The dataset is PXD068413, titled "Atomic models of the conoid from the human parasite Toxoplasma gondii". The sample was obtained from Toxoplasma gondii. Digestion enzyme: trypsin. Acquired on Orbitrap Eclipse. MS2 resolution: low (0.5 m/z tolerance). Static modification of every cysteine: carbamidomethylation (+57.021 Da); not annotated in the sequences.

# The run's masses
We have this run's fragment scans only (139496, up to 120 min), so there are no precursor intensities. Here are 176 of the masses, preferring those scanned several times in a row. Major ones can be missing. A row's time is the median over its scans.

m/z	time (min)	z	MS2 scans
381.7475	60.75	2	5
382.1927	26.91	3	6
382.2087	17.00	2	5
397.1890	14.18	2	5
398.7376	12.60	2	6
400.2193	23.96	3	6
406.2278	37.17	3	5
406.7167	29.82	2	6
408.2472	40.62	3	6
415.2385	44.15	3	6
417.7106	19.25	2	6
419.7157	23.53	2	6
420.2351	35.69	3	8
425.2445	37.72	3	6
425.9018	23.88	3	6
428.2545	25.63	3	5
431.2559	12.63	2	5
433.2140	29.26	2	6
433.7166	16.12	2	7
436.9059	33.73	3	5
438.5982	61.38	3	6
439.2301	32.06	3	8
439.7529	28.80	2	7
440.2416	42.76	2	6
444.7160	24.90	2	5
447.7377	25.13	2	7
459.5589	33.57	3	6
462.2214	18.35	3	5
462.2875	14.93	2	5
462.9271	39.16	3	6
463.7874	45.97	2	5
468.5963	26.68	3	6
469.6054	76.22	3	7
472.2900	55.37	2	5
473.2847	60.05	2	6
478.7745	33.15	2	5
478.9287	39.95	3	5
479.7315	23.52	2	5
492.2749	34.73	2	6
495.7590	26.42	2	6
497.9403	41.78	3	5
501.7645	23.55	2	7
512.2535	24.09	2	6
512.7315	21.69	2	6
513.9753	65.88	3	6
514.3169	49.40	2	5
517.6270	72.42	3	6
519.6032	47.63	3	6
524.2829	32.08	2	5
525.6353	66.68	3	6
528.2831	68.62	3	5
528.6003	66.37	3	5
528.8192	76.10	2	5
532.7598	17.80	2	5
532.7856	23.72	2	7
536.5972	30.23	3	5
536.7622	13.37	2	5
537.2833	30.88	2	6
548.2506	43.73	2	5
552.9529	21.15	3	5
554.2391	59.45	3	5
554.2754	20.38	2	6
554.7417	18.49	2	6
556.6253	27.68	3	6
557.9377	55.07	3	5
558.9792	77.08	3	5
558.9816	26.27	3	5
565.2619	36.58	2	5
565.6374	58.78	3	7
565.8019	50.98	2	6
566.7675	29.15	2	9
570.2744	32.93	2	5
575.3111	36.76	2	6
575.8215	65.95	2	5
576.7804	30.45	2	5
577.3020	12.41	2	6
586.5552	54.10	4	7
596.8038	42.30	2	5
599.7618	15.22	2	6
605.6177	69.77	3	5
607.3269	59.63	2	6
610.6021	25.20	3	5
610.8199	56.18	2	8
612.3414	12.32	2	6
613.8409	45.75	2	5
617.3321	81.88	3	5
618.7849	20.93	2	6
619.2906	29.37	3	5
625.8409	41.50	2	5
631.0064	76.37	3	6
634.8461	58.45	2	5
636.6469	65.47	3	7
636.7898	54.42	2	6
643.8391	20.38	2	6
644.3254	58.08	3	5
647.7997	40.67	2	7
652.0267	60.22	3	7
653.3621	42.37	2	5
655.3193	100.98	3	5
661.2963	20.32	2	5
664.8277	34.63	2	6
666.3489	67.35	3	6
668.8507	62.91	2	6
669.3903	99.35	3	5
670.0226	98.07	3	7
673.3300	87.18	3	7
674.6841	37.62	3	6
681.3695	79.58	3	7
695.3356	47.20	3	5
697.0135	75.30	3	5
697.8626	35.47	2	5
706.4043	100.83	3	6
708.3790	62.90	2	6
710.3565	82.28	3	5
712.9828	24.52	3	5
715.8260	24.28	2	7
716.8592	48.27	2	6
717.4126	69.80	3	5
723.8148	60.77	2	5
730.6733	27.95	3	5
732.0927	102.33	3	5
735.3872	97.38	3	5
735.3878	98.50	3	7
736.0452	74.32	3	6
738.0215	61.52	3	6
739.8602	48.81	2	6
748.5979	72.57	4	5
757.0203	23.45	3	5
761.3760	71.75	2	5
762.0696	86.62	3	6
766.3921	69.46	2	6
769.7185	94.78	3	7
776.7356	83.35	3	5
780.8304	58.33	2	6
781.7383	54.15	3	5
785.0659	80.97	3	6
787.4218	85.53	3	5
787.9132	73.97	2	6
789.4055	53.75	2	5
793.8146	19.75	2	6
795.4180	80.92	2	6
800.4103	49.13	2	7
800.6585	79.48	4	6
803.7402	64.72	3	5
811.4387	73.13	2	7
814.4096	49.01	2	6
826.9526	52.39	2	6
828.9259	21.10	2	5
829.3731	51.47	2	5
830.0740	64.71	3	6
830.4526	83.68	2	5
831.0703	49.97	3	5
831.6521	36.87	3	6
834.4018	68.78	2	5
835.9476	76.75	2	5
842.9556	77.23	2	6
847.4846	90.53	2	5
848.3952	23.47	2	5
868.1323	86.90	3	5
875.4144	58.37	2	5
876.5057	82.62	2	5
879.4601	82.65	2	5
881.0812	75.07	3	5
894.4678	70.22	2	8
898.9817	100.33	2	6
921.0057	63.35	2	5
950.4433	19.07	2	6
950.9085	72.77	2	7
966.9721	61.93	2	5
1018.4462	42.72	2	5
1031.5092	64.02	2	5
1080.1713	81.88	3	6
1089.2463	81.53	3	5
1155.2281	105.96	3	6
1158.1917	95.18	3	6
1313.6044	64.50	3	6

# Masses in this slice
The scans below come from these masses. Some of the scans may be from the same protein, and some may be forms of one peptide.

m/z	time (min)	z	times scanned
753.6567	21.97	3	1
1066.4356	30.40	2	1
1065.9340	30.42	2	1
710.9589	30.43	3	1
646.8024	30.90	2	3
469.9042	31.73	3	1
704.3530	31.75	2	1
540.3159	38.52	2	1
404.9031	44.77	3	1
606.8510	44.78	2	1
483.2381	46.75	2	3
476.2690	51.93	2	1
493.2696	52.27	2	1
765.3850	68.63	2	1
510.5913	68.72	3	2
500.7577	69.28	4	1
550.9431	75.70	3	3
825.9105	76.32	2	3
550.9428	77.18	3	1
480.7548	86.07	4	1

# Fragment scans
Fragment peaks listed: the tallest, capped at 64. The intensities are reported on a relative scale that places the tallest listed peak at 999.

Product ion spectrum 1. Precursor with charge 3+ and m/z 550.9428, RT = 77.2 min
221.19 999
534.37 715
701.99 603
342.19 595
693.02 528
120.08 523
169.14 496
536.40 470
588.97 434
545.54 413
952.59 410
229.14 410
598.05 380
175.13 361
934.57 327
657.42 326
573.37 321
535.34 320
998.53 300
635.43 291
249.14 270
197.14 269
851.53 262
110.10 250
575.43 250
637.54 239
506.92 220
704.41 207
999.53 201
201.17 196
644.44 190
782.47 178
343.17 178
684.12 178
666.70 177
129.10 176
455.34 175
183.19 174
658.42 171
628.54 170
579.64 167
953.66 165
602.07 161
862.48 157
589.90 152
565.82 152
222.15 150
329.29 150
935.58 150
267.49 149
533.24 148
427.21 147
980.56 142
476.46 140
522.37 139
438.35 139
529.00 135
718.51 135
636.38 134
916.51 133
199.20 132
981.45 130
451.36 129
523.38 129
Best candidate: TFEALHTFETALDR
Confidence: 99%
Source protein: Uncharacterized protein (TGME49_295420, A0A125YIK6)
Assignments: 175.13 y1, 575.43 y5, 704.41 y6, 851.53 y7, 952.59 y8, 545.54 y9^2, 602.07 y10^2, 637.54 y11^2, 701.99 y12^2, 249.14 b2, 628.54 y11-18^2, 782.47 b7-18, 221.19 a2, 110.10 immonium H, 120.08 immonium F, 953.66 y8 iso1

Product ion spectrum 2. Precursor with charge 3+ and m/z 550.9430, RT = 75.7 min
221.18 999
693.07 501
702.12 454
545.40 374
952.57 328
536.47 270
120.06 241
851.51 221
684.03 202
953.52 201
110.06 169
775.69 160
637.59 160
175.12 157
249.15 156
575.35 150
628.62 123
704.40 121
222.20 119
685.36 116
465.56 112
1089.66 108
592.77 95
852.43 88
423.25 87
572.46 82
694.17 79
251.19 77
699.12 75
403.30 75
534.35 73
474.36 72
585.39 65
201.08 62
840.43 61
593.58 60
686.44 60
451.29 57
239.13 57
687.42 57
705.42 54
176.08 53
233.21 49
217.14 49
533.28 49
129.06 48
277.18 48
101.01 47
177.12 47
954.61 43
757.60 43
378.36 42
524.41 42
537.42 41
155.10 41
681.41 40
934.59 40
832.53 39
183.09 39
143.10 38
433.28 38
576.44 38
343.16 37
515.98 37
Same precursor as scan 1. The peaks in common include that scan's b2, y1, y5, y6, y7, y8, y11^2 and y12^2.
Best candidate: TFEALHTFETALDR
Confidence: 99%
Source protein: Uncharacterized protein (TGME49_295420, A0A125YIK6)
Assignments: 175.12 y1, 403.30 y3, 575.35 y5, 704.40 y6, 851.51 y7, 952.57 y8, 1089.66 y9, 637.59 y11^2, 702.12 y12^2, 775.69 y13^2, 249.15 b2, 536.47 y9-18^2, 592.77 y10-18^2, 693.07 y12-18^2, 465.56 b8-18^2, 221.18 a2, 534.35 a5, 110.06 immonium H, 120.06 immonium F, 576.44 y5 iso1, 705.42 y6 iso1, 852.43 y7 iso1, 953.52 y8 iso1

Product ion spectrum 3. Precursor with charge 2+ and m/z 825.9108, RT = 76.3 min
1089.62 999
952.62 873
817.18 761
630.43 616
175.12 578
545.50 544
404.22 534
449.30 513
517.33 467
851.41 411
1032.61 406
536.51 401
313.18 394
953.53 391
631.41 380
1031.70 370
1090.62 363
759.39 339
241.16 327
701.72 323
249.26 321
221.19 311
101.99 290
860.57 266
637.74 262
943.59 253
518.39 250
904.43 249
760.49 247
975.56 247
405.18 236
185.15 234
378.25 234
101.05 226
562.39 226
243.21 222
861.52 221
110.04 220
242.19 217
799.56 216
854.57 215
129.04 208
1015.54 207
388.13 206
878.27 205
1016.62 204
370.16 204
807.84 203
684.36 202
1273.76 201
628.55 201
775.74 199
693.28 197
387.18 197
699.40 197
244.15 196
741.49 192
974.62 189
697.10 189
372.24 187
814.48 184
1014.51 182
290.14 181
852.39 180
The same neutral mass as scan 2, at another charge. Recurring here: scan 2's b2, y1, y7, y8, y9, y11^2 and y13^2.
Best candidate: TFEALHTFETALDR
Confidence: 99%
Source protein: Uncharacterized protein (TGME49_295420, A0A125YIK6)
Assignments: 175.12 y1, 290.14 y2, 851.41 y7, 952.62 y8, 1089.62 y9, 545.50 y9^2, 1273.76 y11, 637.74 y11^2, 775.74 y13^2, 249.26 b2, 378.25 b3, 449.30 b4, 562.39 b5, 699.40 b6, 221.19 a2, 817.18 prec-18^2, 110.04 immonium H, 852.39 y7 iso1, 953.53 y8 iso1, 1090.62 y9 iso1

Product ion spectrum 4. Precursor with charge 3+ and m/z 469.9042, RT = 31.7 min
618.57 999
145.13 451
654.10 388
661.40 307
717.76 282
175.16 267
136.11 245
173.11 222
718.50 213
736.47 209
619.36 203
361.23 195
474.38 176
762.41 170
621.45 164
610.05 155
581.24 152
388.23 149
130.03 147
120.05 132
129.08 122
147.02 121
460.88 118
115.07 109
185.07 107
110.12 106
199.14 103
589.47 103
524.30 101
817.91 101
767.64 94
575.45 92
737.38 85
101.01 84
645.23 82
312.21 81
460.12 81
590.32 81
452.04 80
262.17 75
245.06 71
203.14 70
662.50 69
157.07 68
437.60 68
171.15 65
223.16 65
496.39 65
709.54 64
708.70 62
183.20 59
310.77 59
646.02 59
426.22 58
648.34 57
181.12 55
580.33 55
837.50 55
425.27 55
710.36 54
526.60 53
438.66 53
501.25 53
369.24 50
Best candidate: TAGGRDFNDLVSR
Confidence: 99%
Source protein: Uncharacterized protein (TGME49_295420, A0A125YIK6)
Assignments: 175.16 y1, 262.17 y2, 361.23 y3, 181.12 y3^2, 474.38 y4, 589.47 y5, 618.57 y11^2, 654.10 y12^2, 173.11 b2, 524.30 b10^2, 157.07 y1-18, 245.06 y2-17, 425.27 b5-18, 145.13 a2, 120.05 immonium F

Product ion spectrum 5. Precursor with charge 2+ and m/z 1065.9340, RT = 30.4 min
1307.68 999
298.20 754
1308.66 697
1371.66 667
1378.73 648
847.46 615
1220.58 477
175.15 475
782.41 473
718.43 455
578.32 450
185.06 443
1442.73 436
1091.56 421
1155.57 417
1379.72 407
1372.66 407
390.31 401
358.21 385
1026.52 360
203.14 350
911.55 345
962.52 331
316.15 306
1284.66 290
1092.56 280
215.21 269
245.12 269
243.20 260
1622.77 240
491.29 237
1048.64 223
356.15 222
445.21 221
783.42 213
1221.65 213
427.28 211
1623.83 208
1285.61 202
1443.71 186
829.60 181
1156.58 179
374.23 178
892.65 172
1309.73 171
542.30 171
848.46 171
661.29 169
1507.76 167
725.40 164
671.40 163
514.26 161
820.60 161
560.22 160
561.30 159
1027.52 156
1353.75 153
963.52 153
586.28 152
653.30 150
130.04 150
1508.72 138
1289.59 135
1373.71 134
Best candidate: TTLEDEASEEDEGM[Oxidation]STSQR
Confidence: 99%
Source protein: Uncharacterized protein (TGME49_295420, A0A125YIK6)
Assignments: 390.31 y3, 491.29 y4, 725.40 y6, 782.41 y7, 911.55 y8, 1026.52 y9, 1155.57 y10, 1284.66 y11, 1371.66 y12, 1442.73 y13, 203.14 b2, 316.15 b3, 445.21 b4, 560.22 b5, 847.46 b8, 1220.58 b11, 298.20 b3-18, 427.28 b4-18, 542.30 b5-18, 671.40 b6-18, 1622.77 b15-18, 175.15 y1 or a2, 578.32 y5 or y10^2, 783.42 y7 iso1, 848.46 b8 iso1, 1027.52 y9 iso1, 1156.58 y10 iso1, 1221.65 b11 iso1, 1285.61 y11 iso1, 1372.66 y12 iso1, 1443.71 y13 iso1, 1623.83 b15-18 iso1

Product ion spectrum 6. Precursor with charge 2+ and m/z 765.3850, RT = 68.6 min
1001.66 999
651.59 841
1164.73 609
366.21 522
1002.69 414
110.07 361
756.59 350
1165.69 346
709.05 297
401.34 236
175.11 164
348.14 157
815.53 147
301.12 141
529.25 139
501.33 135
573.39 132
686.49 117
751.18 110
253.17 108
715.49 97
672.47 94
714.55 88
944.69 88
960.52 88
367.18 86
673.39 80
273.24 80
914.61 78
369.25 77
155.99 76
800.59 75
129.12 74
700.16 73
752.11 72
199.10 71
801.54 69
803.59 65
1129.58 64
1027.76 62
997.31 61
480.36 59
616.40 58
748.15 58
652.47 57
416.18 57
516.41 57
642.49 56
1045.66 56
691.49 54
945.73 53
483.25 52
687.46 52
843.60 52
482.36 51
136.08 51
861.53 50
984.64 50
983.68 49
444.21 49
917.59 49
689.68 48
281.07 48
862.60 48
Best candidate: IDHYGEELGDLLR
Confidence: 99%
Source protein: Uncharacterized protein (TGME49_295420, A0A125YIK6)
Assignments: 175.11 y1, 401.34 y3, 516.41 y4, 573.39 y5, 686.49 y6, 815.53 y7, 944.69 y8, 1001.66 y9, 1164.73 y10, 651.59 y11^2, 709.05 y12^2, 366.21 b3, 529.25 b4, 715.49 b6, 1129.58 b10, 983.68 y9-18, 984.64 y9-17, 348.14 b3-18, 501.33 a4 or y9^2, 756.59 prec-18^2, 110.07 immonium H, 136.08 immonium Y, 367.18 b3 iso1, 945.73 y8 iso1, 1002.69 y9 iso1, 1165.69 y10 iso1

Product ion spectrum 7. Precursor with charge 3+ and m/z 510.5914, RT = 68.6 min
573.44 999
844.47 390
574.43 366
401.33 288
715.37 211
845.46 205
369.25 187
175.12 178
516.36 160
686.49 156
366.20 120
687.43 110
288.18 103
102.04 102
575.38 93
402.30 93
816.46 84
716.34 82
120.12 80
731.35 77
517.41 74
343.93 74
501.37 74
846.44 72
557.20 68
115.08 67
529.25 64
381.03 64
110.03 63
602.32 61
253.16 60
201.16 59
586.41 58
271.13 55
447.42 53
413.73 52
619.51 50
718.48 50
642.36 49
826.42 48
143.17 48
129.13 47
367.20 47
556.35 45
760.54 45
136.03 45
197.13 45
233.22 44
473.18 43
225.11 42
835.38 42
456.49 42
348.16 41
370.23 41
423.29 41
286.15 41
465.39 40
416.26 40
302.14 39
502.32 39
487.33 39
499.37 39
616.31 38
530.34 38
Same neutral mass as scan 6, in a different charge state and at about the same time. Recurring here: scan 6's b3, b4, b6, y1, y3, y4, y5 and y6.
Best candidate: IDHYGEELGDLLR
Confidence: 99%
Source protein: Uncharacterized protein (TGME49_295420, A0A125YIK6)
Assignments: 175.12 y1, 288.18 y2, 401.33 y3, 516.36 y4, 573.44 y5, 686.49 y6, 343.93 y6^2, 366.20 b3, 529.25 b4, 586.41 b5, 715.37 b6, 844.47 b7, 348.16 b3-18, 826.42 b7-18, 110.03 immonium H, 136.03 immonium Y, 402.30 y3 iso1, 517.41 y4 iso1, 574.43 y5 iso1, 716.34 b6 iso1, 845.46 b7 iso1

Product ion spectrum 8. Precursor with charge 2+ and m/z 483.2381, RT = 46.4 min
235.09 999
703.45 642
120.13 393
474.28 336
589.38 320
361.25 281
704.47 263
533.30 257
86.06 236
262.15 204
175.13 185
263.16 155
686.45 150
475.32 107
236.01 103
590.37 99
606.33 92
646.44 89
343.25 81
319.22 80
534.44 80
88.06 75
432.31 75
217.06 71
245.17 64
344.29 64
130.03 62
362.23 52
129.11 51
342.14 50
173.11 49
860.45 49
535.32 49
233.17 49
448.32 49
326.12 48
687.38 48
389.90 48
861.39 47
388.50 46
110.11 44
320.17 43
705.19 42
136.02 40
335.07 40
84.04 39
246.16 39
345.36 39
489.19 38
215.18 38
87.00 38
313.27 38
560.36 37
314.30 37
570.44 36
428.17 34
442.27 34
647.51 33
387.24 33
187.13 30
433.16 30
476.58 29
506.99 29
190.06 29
Compared with scan 4, the neutral mass is about 442.23 Da lighter. The peaks in common include that scan's y1, y2, y3 and y5.
Best candidate: DFNDLVSR
Confidence: 95%
Source protein: Uncharacterized protein (TGME49_295420, A0A125YIK6)
Assignments: 175.13 y1, 262.15 y2, 361.25 y3, 589.38 y5, 703.45 y6, 263.16 b2, 88.06 a1, 235.09 a2, 343.25 y3-18 or y6-18^2, 686.45 y6-17 or b6-18, 86.06 immonium L/I, 120.13 immonium F, 362.23 y3 iso1, 590.37 y5 iso1, 704.47 y6 iso1

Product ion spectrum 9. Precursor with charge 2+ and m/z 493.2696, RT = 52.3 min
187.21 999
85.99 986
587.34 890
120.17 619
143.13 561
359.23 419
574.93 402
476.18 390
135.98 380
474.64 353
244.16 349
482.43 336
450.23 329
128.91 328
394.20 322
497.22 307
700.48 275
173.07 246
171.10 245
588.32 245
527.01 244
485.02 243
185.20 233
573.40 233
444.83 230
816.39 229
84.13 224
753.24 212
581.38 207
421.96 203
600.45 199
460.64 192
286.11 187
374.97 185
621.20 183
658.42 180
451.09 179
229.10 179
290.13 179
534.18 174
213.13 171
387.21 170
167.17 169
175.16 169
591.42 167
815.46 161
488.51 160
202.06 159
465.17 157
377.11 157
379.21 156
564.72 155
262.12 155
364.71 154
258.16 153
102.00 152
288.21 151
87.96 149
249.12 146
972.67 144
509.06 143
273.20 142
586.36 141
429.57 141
Best candidate: GIDLLDSPR
Confidence: 98%
Source protein: Uncharacterized protein (TGME49_295420, A0A125YIK6)
Assignments: 175.16 y1, 359.23 y3, 587.34 y5, 700.48 y6, 815.46 y7, 171.10 b2, 286.11 b3, 143.13 a2, 258.16 a3, 85.99 immonium L/I, 588.32 y5 iso1

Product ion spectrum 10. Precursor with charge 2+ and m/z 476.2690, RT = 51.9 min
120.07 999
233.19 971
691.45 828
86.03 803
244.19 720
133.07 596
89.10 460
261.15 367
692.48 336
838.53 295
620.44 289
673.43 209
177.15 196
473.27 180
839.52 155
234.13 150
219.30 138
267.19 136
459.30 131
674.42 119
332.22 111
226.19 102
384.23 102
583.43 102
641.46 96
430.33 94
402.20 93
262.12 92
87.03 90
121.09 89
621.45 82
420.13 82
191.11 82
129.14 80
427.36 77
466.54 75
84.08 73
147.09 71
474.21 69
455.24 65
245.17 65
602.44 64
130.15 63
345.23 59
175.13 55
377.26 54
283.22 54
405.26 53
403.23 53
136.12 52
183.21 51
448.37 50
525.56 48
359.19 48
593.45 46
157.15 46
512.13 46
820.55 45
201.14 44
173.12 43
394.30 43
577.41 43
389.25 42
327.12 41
Best candidate: LFAFAGTPK
Confidence: 99%
Source protein: Uncharacterized protein (TGME49_295420, A0A125YIK6)
Assignments: 147.09 y1, 244.19 y2, 345.23 y3, 402.20 y4, 473.27 y5, 620.44 y6, 691.45 y7, 838.53 y8, 261.15 b2, 332.22 b3, 129.14 y1-18, 226.19 y2-18, 384.23 y4-18, 455.24 y5-18, 602.44 y6-18, 673.43 y7-18, 820.55 y8-18, 233.19 a2, 120.07 immonium F, 474.21 y5 iso1, 621.45 y6 iso1, 674.42 y7-18 iso1, 692.48 y7 iso1, 839.52 y8 iso1

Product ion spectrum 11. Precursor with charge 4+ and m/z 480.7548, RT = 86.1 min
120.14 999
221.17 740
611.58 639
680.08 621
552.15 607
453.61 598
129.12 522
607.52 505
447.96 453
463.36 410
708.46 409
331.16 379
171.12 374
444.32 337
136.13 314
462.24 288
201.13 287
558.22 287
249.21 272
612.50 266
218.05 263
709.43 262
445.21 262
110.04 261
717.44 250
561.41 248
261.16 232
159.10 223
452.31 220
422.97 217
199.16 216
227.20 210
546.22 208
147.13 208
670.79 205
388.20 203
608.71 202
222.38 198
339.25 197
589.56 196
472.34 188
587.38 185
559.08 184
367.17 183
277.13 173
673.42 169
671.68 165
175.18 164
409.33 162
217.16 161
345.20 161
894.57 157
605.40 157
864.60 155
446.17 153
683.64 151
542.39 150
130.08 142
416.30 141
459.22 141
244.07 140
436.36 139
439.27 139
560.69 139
Compared with scan 3, this peptide measures about 269.18 Da heavier. Recurring here: scan 3's b2 and y1. Shifted by that mass, divided by the ion's charge: that scan's y9^2 to 680.08 (y11^2 here).
Best candidate: TFEALHTFETALDRLR
Confidence: 80%
Other possibilities: none of these 20%
Source protein: Uncharacterized protein (TGME49_295420, A0A125YIK6), if the peptide is right
Assignments: 175.18 y1, 444.32 y3, 422.97 y7^2, 560.69 y9^2, 611.58 y10^2, 680.08 y11^2, 453.61 y11^3, 558.22 y14^3, 249.21 b2, 589.56 b10^2, 864.60 b15-18^2, 221.17 a2, 110.04 immonium H, 120.14 immonium F

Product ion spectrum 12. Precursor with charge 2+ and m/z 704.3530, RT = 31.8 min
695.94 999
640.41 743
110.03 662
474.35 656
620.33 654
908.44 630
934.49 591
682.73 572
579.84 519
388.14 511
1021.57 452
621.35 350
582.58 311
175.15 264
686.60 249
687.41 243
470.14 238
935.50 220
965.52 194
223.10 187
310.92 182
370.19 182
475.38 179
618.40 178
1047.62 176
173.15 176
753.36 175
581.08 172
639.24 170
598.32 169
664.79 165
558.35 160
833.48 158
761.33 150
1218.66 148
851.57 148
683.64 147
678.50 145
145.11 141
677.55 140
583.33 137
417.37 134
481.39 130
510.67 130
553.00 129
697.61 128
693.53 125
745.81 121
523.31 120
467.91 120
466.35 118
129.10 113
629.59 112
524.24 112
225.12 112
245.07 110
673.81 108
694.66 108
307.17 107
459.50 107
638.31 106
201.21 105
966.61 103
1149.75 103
Same neutral mass as scan 4, in a different charge state and at about the same time. Recurring here: that scan's b2, y1, y4 and y11^2.
Best candidate: TAGGRDFNDLVSR
Confidence: 99%
Source protein: Uncharacterized protein (TGME49_295420, A0A125YIK6)
Assignments: 175.15 y1, 474.35 y4, 965.52 y8, 618.40 y11^2, 173.15 b2, 558.35 b6, 934.49 b9, 467.91 b9^2, 1047.62 b10, 833.48 y7-17, 1218.66 y11-17, 145.11 a2, 475.38 y4 iso1, 935.50 b9 iso1, 966.61 y8 iso1

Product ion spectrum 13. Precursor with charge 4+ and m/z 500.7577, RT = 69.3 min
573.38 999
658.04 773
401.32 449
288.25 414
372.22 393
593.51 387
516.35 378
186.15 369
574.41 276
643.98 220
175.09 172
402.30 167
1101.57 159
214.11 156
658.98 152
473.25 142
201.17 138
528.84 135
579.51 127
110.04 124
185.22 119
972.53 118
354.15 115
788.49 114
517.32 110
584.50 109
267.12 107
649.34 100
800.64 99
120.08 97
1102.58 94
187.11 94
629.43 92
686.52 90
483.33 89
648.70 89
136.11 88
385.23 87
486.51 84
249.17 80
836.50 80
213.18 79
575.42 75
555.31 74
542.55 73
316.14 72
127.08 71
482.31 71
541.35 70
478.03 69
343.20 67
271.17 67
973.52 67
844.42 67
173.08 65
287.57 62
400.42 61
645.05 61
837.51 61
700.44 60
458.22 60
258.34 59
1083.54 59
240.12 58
Compared with scan 6, the neutral mass is about 470.25 Da heavier. Shared peaks include scan 6's y1, y3, y4, y5 and y6. Shifted by that mass: scan 6's b3 to 836.50 (b7 here).
Best candidate: NVEKIDHYGEELGDLLR
Confidence: 99%
Source protein: Uncharacterized protein (TGME49_295420, A0A125YIK6)
Assignments: 175.09 y1, 288.25 y2, 401.32 y3, 201.17 y3^2, 516.35 y4, 573.38 y5, 686.52 y6, 629.43 y16^3, 214.11 b2, 343.20 b3, 836.50 b7, 528.84 b9^2, 593.51 b10^2, 658.04 b11^2, 800.64 b14^2, 271.17 y2-17, 555.31 y5-18, 186.15 a2, 473.25 y8^2 or y12^3, 584.50 b10-18^2 or b5, 110.04 immonium H, 136.11 immonium Y, 402.30 y3 iso1, 517.32 y4 iso1, 574.41 y5 iso1

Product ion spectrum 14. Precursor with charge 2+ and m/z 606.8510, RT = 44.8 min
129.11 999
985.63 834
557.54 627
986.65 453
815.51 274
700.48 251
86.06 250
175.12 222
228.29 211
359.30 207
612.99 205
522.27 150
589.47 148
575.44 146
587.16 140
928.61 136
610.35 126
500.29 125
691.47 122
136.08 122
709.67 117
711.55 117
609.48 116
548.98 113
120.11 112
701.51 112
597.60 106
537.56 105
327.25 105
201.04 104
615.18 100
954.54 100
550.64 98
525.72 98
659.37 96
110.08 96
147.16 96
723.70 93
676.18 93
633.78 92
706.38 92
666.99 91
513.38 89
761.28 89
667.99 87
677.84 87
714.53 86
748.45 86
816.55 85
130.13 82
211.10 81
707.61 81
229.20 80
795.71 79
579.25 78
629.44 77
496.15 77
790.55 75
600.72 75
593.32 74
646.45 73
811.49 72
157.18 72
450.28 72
Relative to scan 9, this peptide measures about 227.16 Da heavier. Shared peaks include that scan's y1, y3, y6 and y7. Shifted by that mass: scan 9's b3 to 513.38 (b5 here).
Best candidate: VKGIDLLDSPR
Confidence: 99%
Source protein: Uncharacterized protein (TGME49_295420, A0A125YIK6)
Assignments: 175.12 y1, 359.30 y3, 700.48 y6, 815.51 y7, 928.61 y8, 985.63 y9, 557.54 y10^2, 228.29 b2, 513.38 b5, 157.18 y1-18, 609.48 b6-17, 711.55 a7, 86.06 immonium L/I, 701.51 y6 iso1, 816.55 y7 iso1, 986.65 y9 iso1

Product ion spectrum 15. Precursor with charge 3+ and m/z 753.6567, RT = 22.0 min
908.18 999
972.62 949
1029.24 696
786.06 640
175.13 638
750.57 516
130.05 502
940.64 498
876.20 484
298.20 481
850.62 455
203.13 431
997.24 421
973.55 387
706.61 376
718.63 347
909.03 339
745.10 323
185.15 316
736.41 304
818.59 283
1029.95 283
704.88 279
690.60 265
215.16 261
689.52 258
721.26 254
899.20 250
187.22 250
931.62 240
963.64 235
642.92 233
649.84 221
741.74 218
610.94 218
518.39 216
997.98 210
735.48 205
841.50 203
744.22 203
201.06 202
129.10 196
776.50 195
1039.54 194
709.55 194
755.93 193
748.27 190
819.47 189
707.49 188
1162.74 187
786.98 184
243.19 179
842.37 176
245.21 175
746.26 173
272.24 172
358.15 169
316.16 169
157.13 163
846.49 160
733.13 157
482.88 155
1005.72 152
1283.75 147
Relative to scan 5, this peptide measures about 128.09 Da heavier. Recurring here: that scan's b2 and b3. Moved by the same mass: that scan's y3 to 518.39 (y4 here), y8 to 1039.54 (y9 here), y10 to 1283.75 (y11 here).
Best candidate: TTLEDEASEEDEGM[Oxidation]STSQRK
Confidence: 99%
Source protein: Uncharacterized protein (TGME49_295420, A0A125YIK6)
Assignments: 518.39 y4, 1039.54 y9, 1283.75 y11, 750.57 y13^2, 786.06 y14^2, 850.62 y15^2, 908.18 y16^2, 972.62 y17^2, 1029.24 y18^2, 203.13 b2, 316.16 b3, 610.94 b11^2, 129.10 y1-18, 841.50 y15-18^2, 185.15 b2-18, 298.20 b3-18, 175.13 a2, 706.61 y6 or y12^2

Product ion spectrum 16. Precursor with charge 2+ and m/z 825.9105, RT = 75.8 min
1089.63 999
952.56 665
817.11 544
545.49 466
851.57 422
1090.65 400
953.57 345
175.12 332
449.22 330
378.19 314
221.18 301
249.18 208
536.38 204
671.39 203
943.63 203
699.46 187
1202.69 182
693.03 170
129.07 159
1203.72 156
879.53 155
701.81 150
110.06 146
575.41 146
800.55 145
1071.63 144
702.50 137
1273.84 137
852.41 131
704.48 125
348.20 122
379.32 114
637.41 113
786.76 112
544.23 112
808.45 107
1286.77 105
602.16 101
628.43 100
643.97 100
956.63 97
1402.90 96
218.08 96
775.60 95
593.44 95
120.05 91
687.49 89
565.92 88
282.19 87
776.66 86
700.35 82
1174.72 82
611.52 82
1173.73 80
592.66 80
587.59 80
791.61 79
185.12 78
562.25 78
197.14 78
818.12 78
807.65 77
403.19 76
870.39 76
The same neutral mass as scan 1, in a different charge state. Shared peaks include scan 1's y1, y5, y6, y7, y8, y9^2, y10^2 and y11^2.
Best candidate: TFEALHTFETALDR
Confidence: 99%
Source protein: Uncharacterized protein (TGME49_295420, A0A125YIK6)
Assignments: 175.12 y1, 403.19 y3, 575.41 y5, 704.48 y6, 851.57 y7, 952.56 y8, 1089.63 y9, 545.49 y9^2, 1202.69 y10, 602.16 y10^2, 1273.84 y11, 637.41 y11^2, 1402.90 y12, 775.60 y13^2, 249.18 b2, 378.19 b3, 449.22 b4, 562.25 b5, 699.46 b6, 800.55 b7, 687.49 y6-17, 1071.63 y9-18, 536.38 y9-18^2, 628.43 y11-18^2, 693.03 y12-18^2, 221.18 a2, 671.39 a6, 817.11 prec-18^2, 110.06 immonium H, 120.05 immonium F, 379.32 b3 iso1, 700.35 b6 iso1, 852.41 y7 iso1, 953.57 y8 iso1, 1090.65 y9 iso1, 1203.72 y10 iso1

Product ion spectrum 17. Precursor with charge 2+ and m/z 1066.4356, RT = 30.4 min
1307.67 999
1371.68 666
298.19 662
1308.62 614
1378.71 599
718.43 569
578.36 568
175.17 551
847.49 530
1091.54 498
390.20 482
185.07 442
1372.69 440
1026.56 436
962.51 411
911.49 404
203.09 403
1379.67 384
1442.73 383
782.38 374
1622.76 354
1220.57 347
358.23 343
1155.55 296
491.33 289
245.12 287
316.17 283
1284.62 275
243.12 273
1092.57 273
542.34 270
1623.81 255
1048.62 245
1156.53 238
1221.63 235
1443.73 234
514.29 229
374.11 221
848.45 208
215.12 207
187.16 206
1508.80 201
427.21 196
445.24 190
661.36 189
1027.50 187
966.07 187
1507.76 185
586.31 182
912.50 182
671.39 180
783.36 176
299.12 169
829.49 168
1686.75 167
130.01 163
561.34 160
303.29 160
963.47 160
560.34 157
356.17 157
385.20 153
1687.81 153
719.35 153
Best candidate: TTLEDEASEEDEGM[Oxidation]STSQR picked at isotope +1
Confidence: 99%
Source protein: Uncharacterized protein (TGME49_295420, A0A125YIK6)
Assignments: 303.29 y2, 390.20 y3, 491.33 y4, 578.36 y5, 782.38 y7, 911.49 y8, 1026.56 y9, 1155.55 y10, 1284.62 y11, 1371.68 y12, 1442.73 y13, 1686.75 y15, 203.09 b2, 316.17 b3, 445.24 b4, 560.34 b5, 847.49 b8, 1220.57 b11, 561.34 y5-17, 298.19 b3-18, 427.21 b4-18, 542.34 b5-18, 671.39 b6-18, 829.49 b8-18, 1622.76 b15-18, 661.36 a6, 175.17 y1 or a2, 783.36 y7 iso1, 848.45 b8 iso1, 912.50 y8 iso1, 1027.50 y9 iso1, 1156.53 y10 iso1, 1221.63 b11 iso1, 1372.69 y12 iso1, 1443.73 y13 iso1, 1623.81 b15-18 iso1, 1687.81 y15 iso1

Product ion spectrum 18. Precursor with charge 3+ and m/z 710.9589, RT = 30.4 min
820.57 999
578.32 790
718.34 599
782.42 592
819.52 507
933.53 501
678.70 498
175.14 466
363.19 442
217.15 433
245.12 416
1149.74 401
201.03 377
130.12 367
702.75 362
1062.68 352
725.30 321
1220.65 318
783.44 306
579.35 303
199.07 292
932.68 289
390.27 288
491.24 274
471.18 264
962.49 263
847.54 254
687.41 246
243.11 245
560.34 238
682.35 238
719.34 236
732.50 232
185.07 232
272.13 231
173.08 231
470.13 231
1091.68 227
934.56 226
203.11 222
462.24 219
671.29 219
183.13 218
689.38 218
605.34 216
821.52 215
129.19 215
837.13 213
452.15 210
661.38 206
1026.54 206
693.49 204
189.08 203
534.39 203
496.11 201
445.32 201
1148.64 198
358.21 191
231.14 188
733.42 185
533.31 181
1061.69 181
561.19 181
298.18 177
Same neutral mass as scan 5, at another charge and at about the same time. Recurring here: scan 5's b4, b8, b11, y3, y4, y6, y7 and y9.
Best candidate: TTLEDEASEEDEGM[Oxidation]STSQR
Confidence: 99%
Source protein: Uncharacterized protein (TGME49_295420, A0A125YIK6)
Assignments: 175.14 y1, 390.27 y3, 491.24 y4, 578.32 y5, 725.30 y6, 363.19 y6^2, 782.42 y7, 1026.54 y9, 203.11 b2, 445.32 b4, 689.38 b6, 847.54 b8, 1220.65 b11, 185.07 b2-18, 298.18 b3-18, 671.29 b6-18, 661.38 a6, 560.34 b5 or y5-18, 579.35 y5 iso1, 783.44 y7 iso1

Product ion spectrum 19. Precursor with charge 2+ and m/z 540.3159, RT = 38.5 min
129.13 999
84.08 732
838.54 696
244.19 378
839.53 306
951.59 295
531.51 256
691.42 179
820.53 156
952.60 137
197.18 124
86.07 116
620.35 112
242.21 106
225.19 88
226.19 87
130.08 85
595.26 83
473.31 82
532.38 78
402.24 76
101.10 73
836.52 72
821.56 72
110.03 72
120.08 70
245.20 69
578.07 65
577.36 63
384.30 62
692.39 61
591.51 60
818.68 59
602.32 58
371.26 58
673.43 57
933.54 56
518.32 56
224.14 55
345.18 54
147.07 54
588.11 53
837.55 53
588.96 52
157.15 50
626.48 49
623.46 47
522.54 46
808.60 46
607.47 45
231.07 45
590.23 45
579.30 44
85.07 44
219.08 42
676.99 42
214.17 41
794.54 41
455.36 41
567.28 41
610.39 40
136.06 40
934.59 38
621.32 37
Relative to scan 10, the neutral mass is about 128.09 Da heavier. Recurring here: that scan's y1, y2, y3, y4, y5, y6, y7 and y8.
Best candidate: KLFAFAGTPK
Confidence: 99%
Source protein: Uncharacterized protein (TGME49_295420, A0A125YIK6)
Assignments: 147.07 y1, 244.19 y2, 345.18 y3, 402.24 y4, 473.31 y5, 620.35 y6, 691.42 y7, 838.54 y8, 951.59 y9, 242.21 b2, 607.47 b5, 836.52 b8, 129.13 y1-18, 384.30 y4-18, 455.36 y5-18, 602.32 y6-18, 673.43 y7-18, 820.53 y8-18, 224.14 b2-18, 225.19 b2-17, 371.26 b3-18, 101.10 a1, 214.17 a2, 531.51 prec-18^2, 86.07 immonium L/I, 120.08 immonium F, 621.32 y6 iso1, 692.39 y7 iso1, 821.56 y8-18 iso1, 839.53 y8 iso1, 952.60 y9 iso1

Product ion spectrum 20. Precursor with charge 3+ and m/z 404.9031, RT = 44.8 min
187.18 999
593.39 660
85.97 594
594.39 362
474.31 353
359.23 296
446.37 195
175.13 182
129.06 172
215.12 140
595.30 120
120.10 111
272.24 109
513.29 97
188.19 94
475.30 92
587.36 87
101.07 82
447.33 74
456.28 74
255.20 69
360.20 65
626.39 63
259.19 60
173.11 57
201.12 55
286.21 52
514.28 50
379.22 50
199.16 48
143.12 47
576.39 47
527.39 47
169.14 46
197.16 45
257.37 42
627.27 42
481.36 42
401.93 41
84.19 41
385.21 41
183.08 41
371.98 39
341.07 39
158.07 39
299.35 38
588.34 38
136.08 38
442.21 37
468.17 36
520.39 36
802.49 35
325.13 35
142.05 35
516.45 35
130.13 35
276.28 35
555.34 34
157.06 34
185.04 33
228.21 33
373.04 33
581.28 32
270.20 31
Same neutral mass as scan 14, at another charge and at about the same time. The peaks in common include that scan's b2, b5, y1 and y3.
Best candidate: VKGIDLLDSPR
Confidence: 99%
Source protein: Uncharacterized protein (TGME49_295420, A0A125YIK6)
Assignments: 175.13 y1, 272.24 y2, 359.23 y3, 474.31 y4, 587.36 y5, 228.21 b2, 513.29 b5, 626.39 b6, 158.07 y1-17, 255.20 y2-17, 85.97 immonium L/I, 360.20 y3 iso1, 475.30 y4 iso1, 588.34 y5 iso1

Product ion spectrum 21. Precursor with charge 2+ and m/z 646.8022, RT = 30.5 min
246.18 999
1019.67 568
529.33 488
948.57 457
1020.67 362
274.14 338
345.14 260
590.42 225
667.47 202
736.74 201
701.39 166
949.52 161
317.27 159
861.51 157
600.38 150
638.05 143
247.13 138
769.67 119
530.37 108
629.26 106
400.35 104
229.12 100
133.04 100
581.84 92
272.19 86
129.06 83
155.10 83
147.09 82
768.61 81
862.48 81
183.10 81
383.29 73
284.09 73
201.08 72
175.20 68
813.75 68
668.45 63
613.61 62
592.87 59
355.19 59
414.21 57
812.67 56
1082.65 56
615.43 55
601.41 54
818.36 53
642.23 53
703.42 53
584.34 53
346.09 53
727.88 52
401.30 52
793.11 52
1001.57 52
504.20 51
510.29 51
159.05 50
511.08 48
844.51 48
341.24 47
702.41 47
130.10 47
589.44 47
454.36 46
Best candidate: CLASCTAPDGLK
Confidence: 99%
Source protein: Uncharacterized protein (TGME49_295420, A0A125YIK6)
Assignments: 147.09 y1, 317.27 y3, 529.33 y5, 600.38 y6, 701.39 y7, 861.51 y8, 948.57 y9, 1019.67 y10, 510.29 y10^2, 274.14 b2, 345.14 b3, 129.06 y1-18, 844.51 y8-17, 1001.57 y10-18, 133.04 a1, 246.18 a2, 638.05 prec-18^2, 530.37 y5 iso1, 601.41 y6 iso1, 702.41 y7 iso1, 862.48 y8 iso1, 949.52 y9 iso1, 1020.67 y10 iso1

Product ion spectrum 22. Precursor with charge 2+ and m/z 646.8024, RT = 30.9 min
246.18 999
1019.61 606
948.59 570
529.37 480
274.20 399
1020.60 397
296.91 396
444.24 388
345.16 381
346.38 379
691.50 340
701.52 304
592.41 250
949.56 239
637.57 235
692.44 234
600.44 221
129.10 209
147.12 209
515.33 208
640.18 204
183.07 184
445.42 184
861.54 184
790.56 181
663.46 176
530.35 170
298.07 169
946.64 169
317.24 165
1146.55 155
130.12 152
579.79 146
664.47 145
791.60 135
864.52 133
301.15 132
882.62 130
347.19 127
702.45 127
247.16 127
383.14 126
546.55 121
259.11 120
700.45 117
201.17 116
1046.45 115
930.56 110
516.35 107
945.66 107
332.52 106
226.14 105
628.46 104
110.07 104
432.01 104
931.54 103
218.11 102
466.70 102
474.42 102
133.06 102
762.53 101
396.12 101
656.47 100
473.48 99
Same precursor as scan 21 and at about the same time. Shared peaks include scan 21's b3, y1, y5, y6, y7, y8, y9 and y10.
Best candidate: CLASCTAPDGLK
Confidence: 99%
Source protein: Uncharacterized protein (TGME49_295420, A0A125YIK6)
Assignments: 147.12 y1, 529.37 y5, 600.44 y6, 701.52 y7, 861.54 y8, 948.59 y9, 1019.61 y10, 274.20 b2, 345.16 b3, 592.41 b5, 1146.55 b11, 930.56 y9-18, 133.06 a1, 246.18 a2, 317.24 a3 or y3, 530.35 y5 iso1, 702.45 y7 iso1, 949.56 y9 iso1, 1020.60 y10 iso1

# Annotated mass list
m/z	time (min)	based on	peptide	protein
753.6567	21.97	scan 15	TTLEDEASEEDEGM[Oxidation]STSQRK	Uncharacterized protein (A0A125YIK6)
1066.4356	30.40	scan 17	TTLEDEASEEDEGM[Oxidation]STSQR picked at isotope +1	Uncharacterized protein (A0A125YIK6)
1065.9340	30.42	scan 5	TTLEDEASEEDEGM[Oxidation]STSQR	Uncharacterized protein (A0A125YIK6)
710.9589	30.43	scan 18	TTLEDEASEEDEGM[Oxidation]STSQR	Uncharacterized protein (A0A125YIK6)
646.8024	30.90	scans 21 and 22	CLASCTAPDGLK	Uncharacterized protein (A0A125YIK6)
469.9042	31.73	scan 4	TAGGRDFNDLVSR	Uncharacterized protein (A0A125YIK6)
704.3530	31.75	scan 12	TAGGRDFNDLVSR	Uncharacterized protein (A0A125YIK6)
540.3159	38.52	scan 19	KLFAFAGTPK	Uncharacterized protein (A0A125YIK6)
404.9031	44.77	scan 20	VKGIDLLDSPR	Uncharacterized protein (A0A125YIK6)
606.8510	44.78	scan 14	VKGIDLLDSPR	Uncharacterized protein (A0A125YIK6)
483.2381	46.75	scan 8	DFNDLVSR	Uncharacterized protein (A0A125YIK6)
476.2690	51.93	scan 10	LFAFAGTPK	Uncharacterized protein (A0A125YIK6)
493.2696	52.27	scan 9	GIDLLDSPR	Uncharacterized protein (A0A125YIK6)
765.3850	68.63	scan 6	IDHYGEELGDLLR	Uncharacterized protein (A0A125YIK6)
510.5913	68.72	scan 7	IDHYGEELGDLLR	Uncharacterized protein (A0A125YIK6)
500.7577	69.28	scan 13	NVEKIDHYGEELGDLLR	Uncharacterized protein (A0A125YIK6)
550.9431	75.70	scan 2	TFEALHTFETALDR	Uncharacterized protein (A0A125YIK6)
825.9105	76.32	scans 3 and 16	TFEALHTFETALDR	Uncharacterized protein (A0A125YIK6)
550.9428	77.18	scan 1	TFEALHTFETALDR	Uncharacterized protein (A0A125YIK6)
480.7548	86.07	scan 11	TFEALHTFETALDRLR (uncertain)	Uncharacterized protein (A0A125YIK6), if the peptide is right

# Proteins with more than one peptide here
- Scans 1, 2, 3, 4, 5, 6, 7, 8, 9, 10, 12, 13, 14, 15, 16, 17, 18, 19, 20, 21 and 22: 12 peptides of Uncharacterized protein (TGME49_295420, A0A125YIK6). These scans cover residues 576-595, 641-653, 660-688, 696-719 and 722-732 of its 735 residues. Scan 11 may belong here too.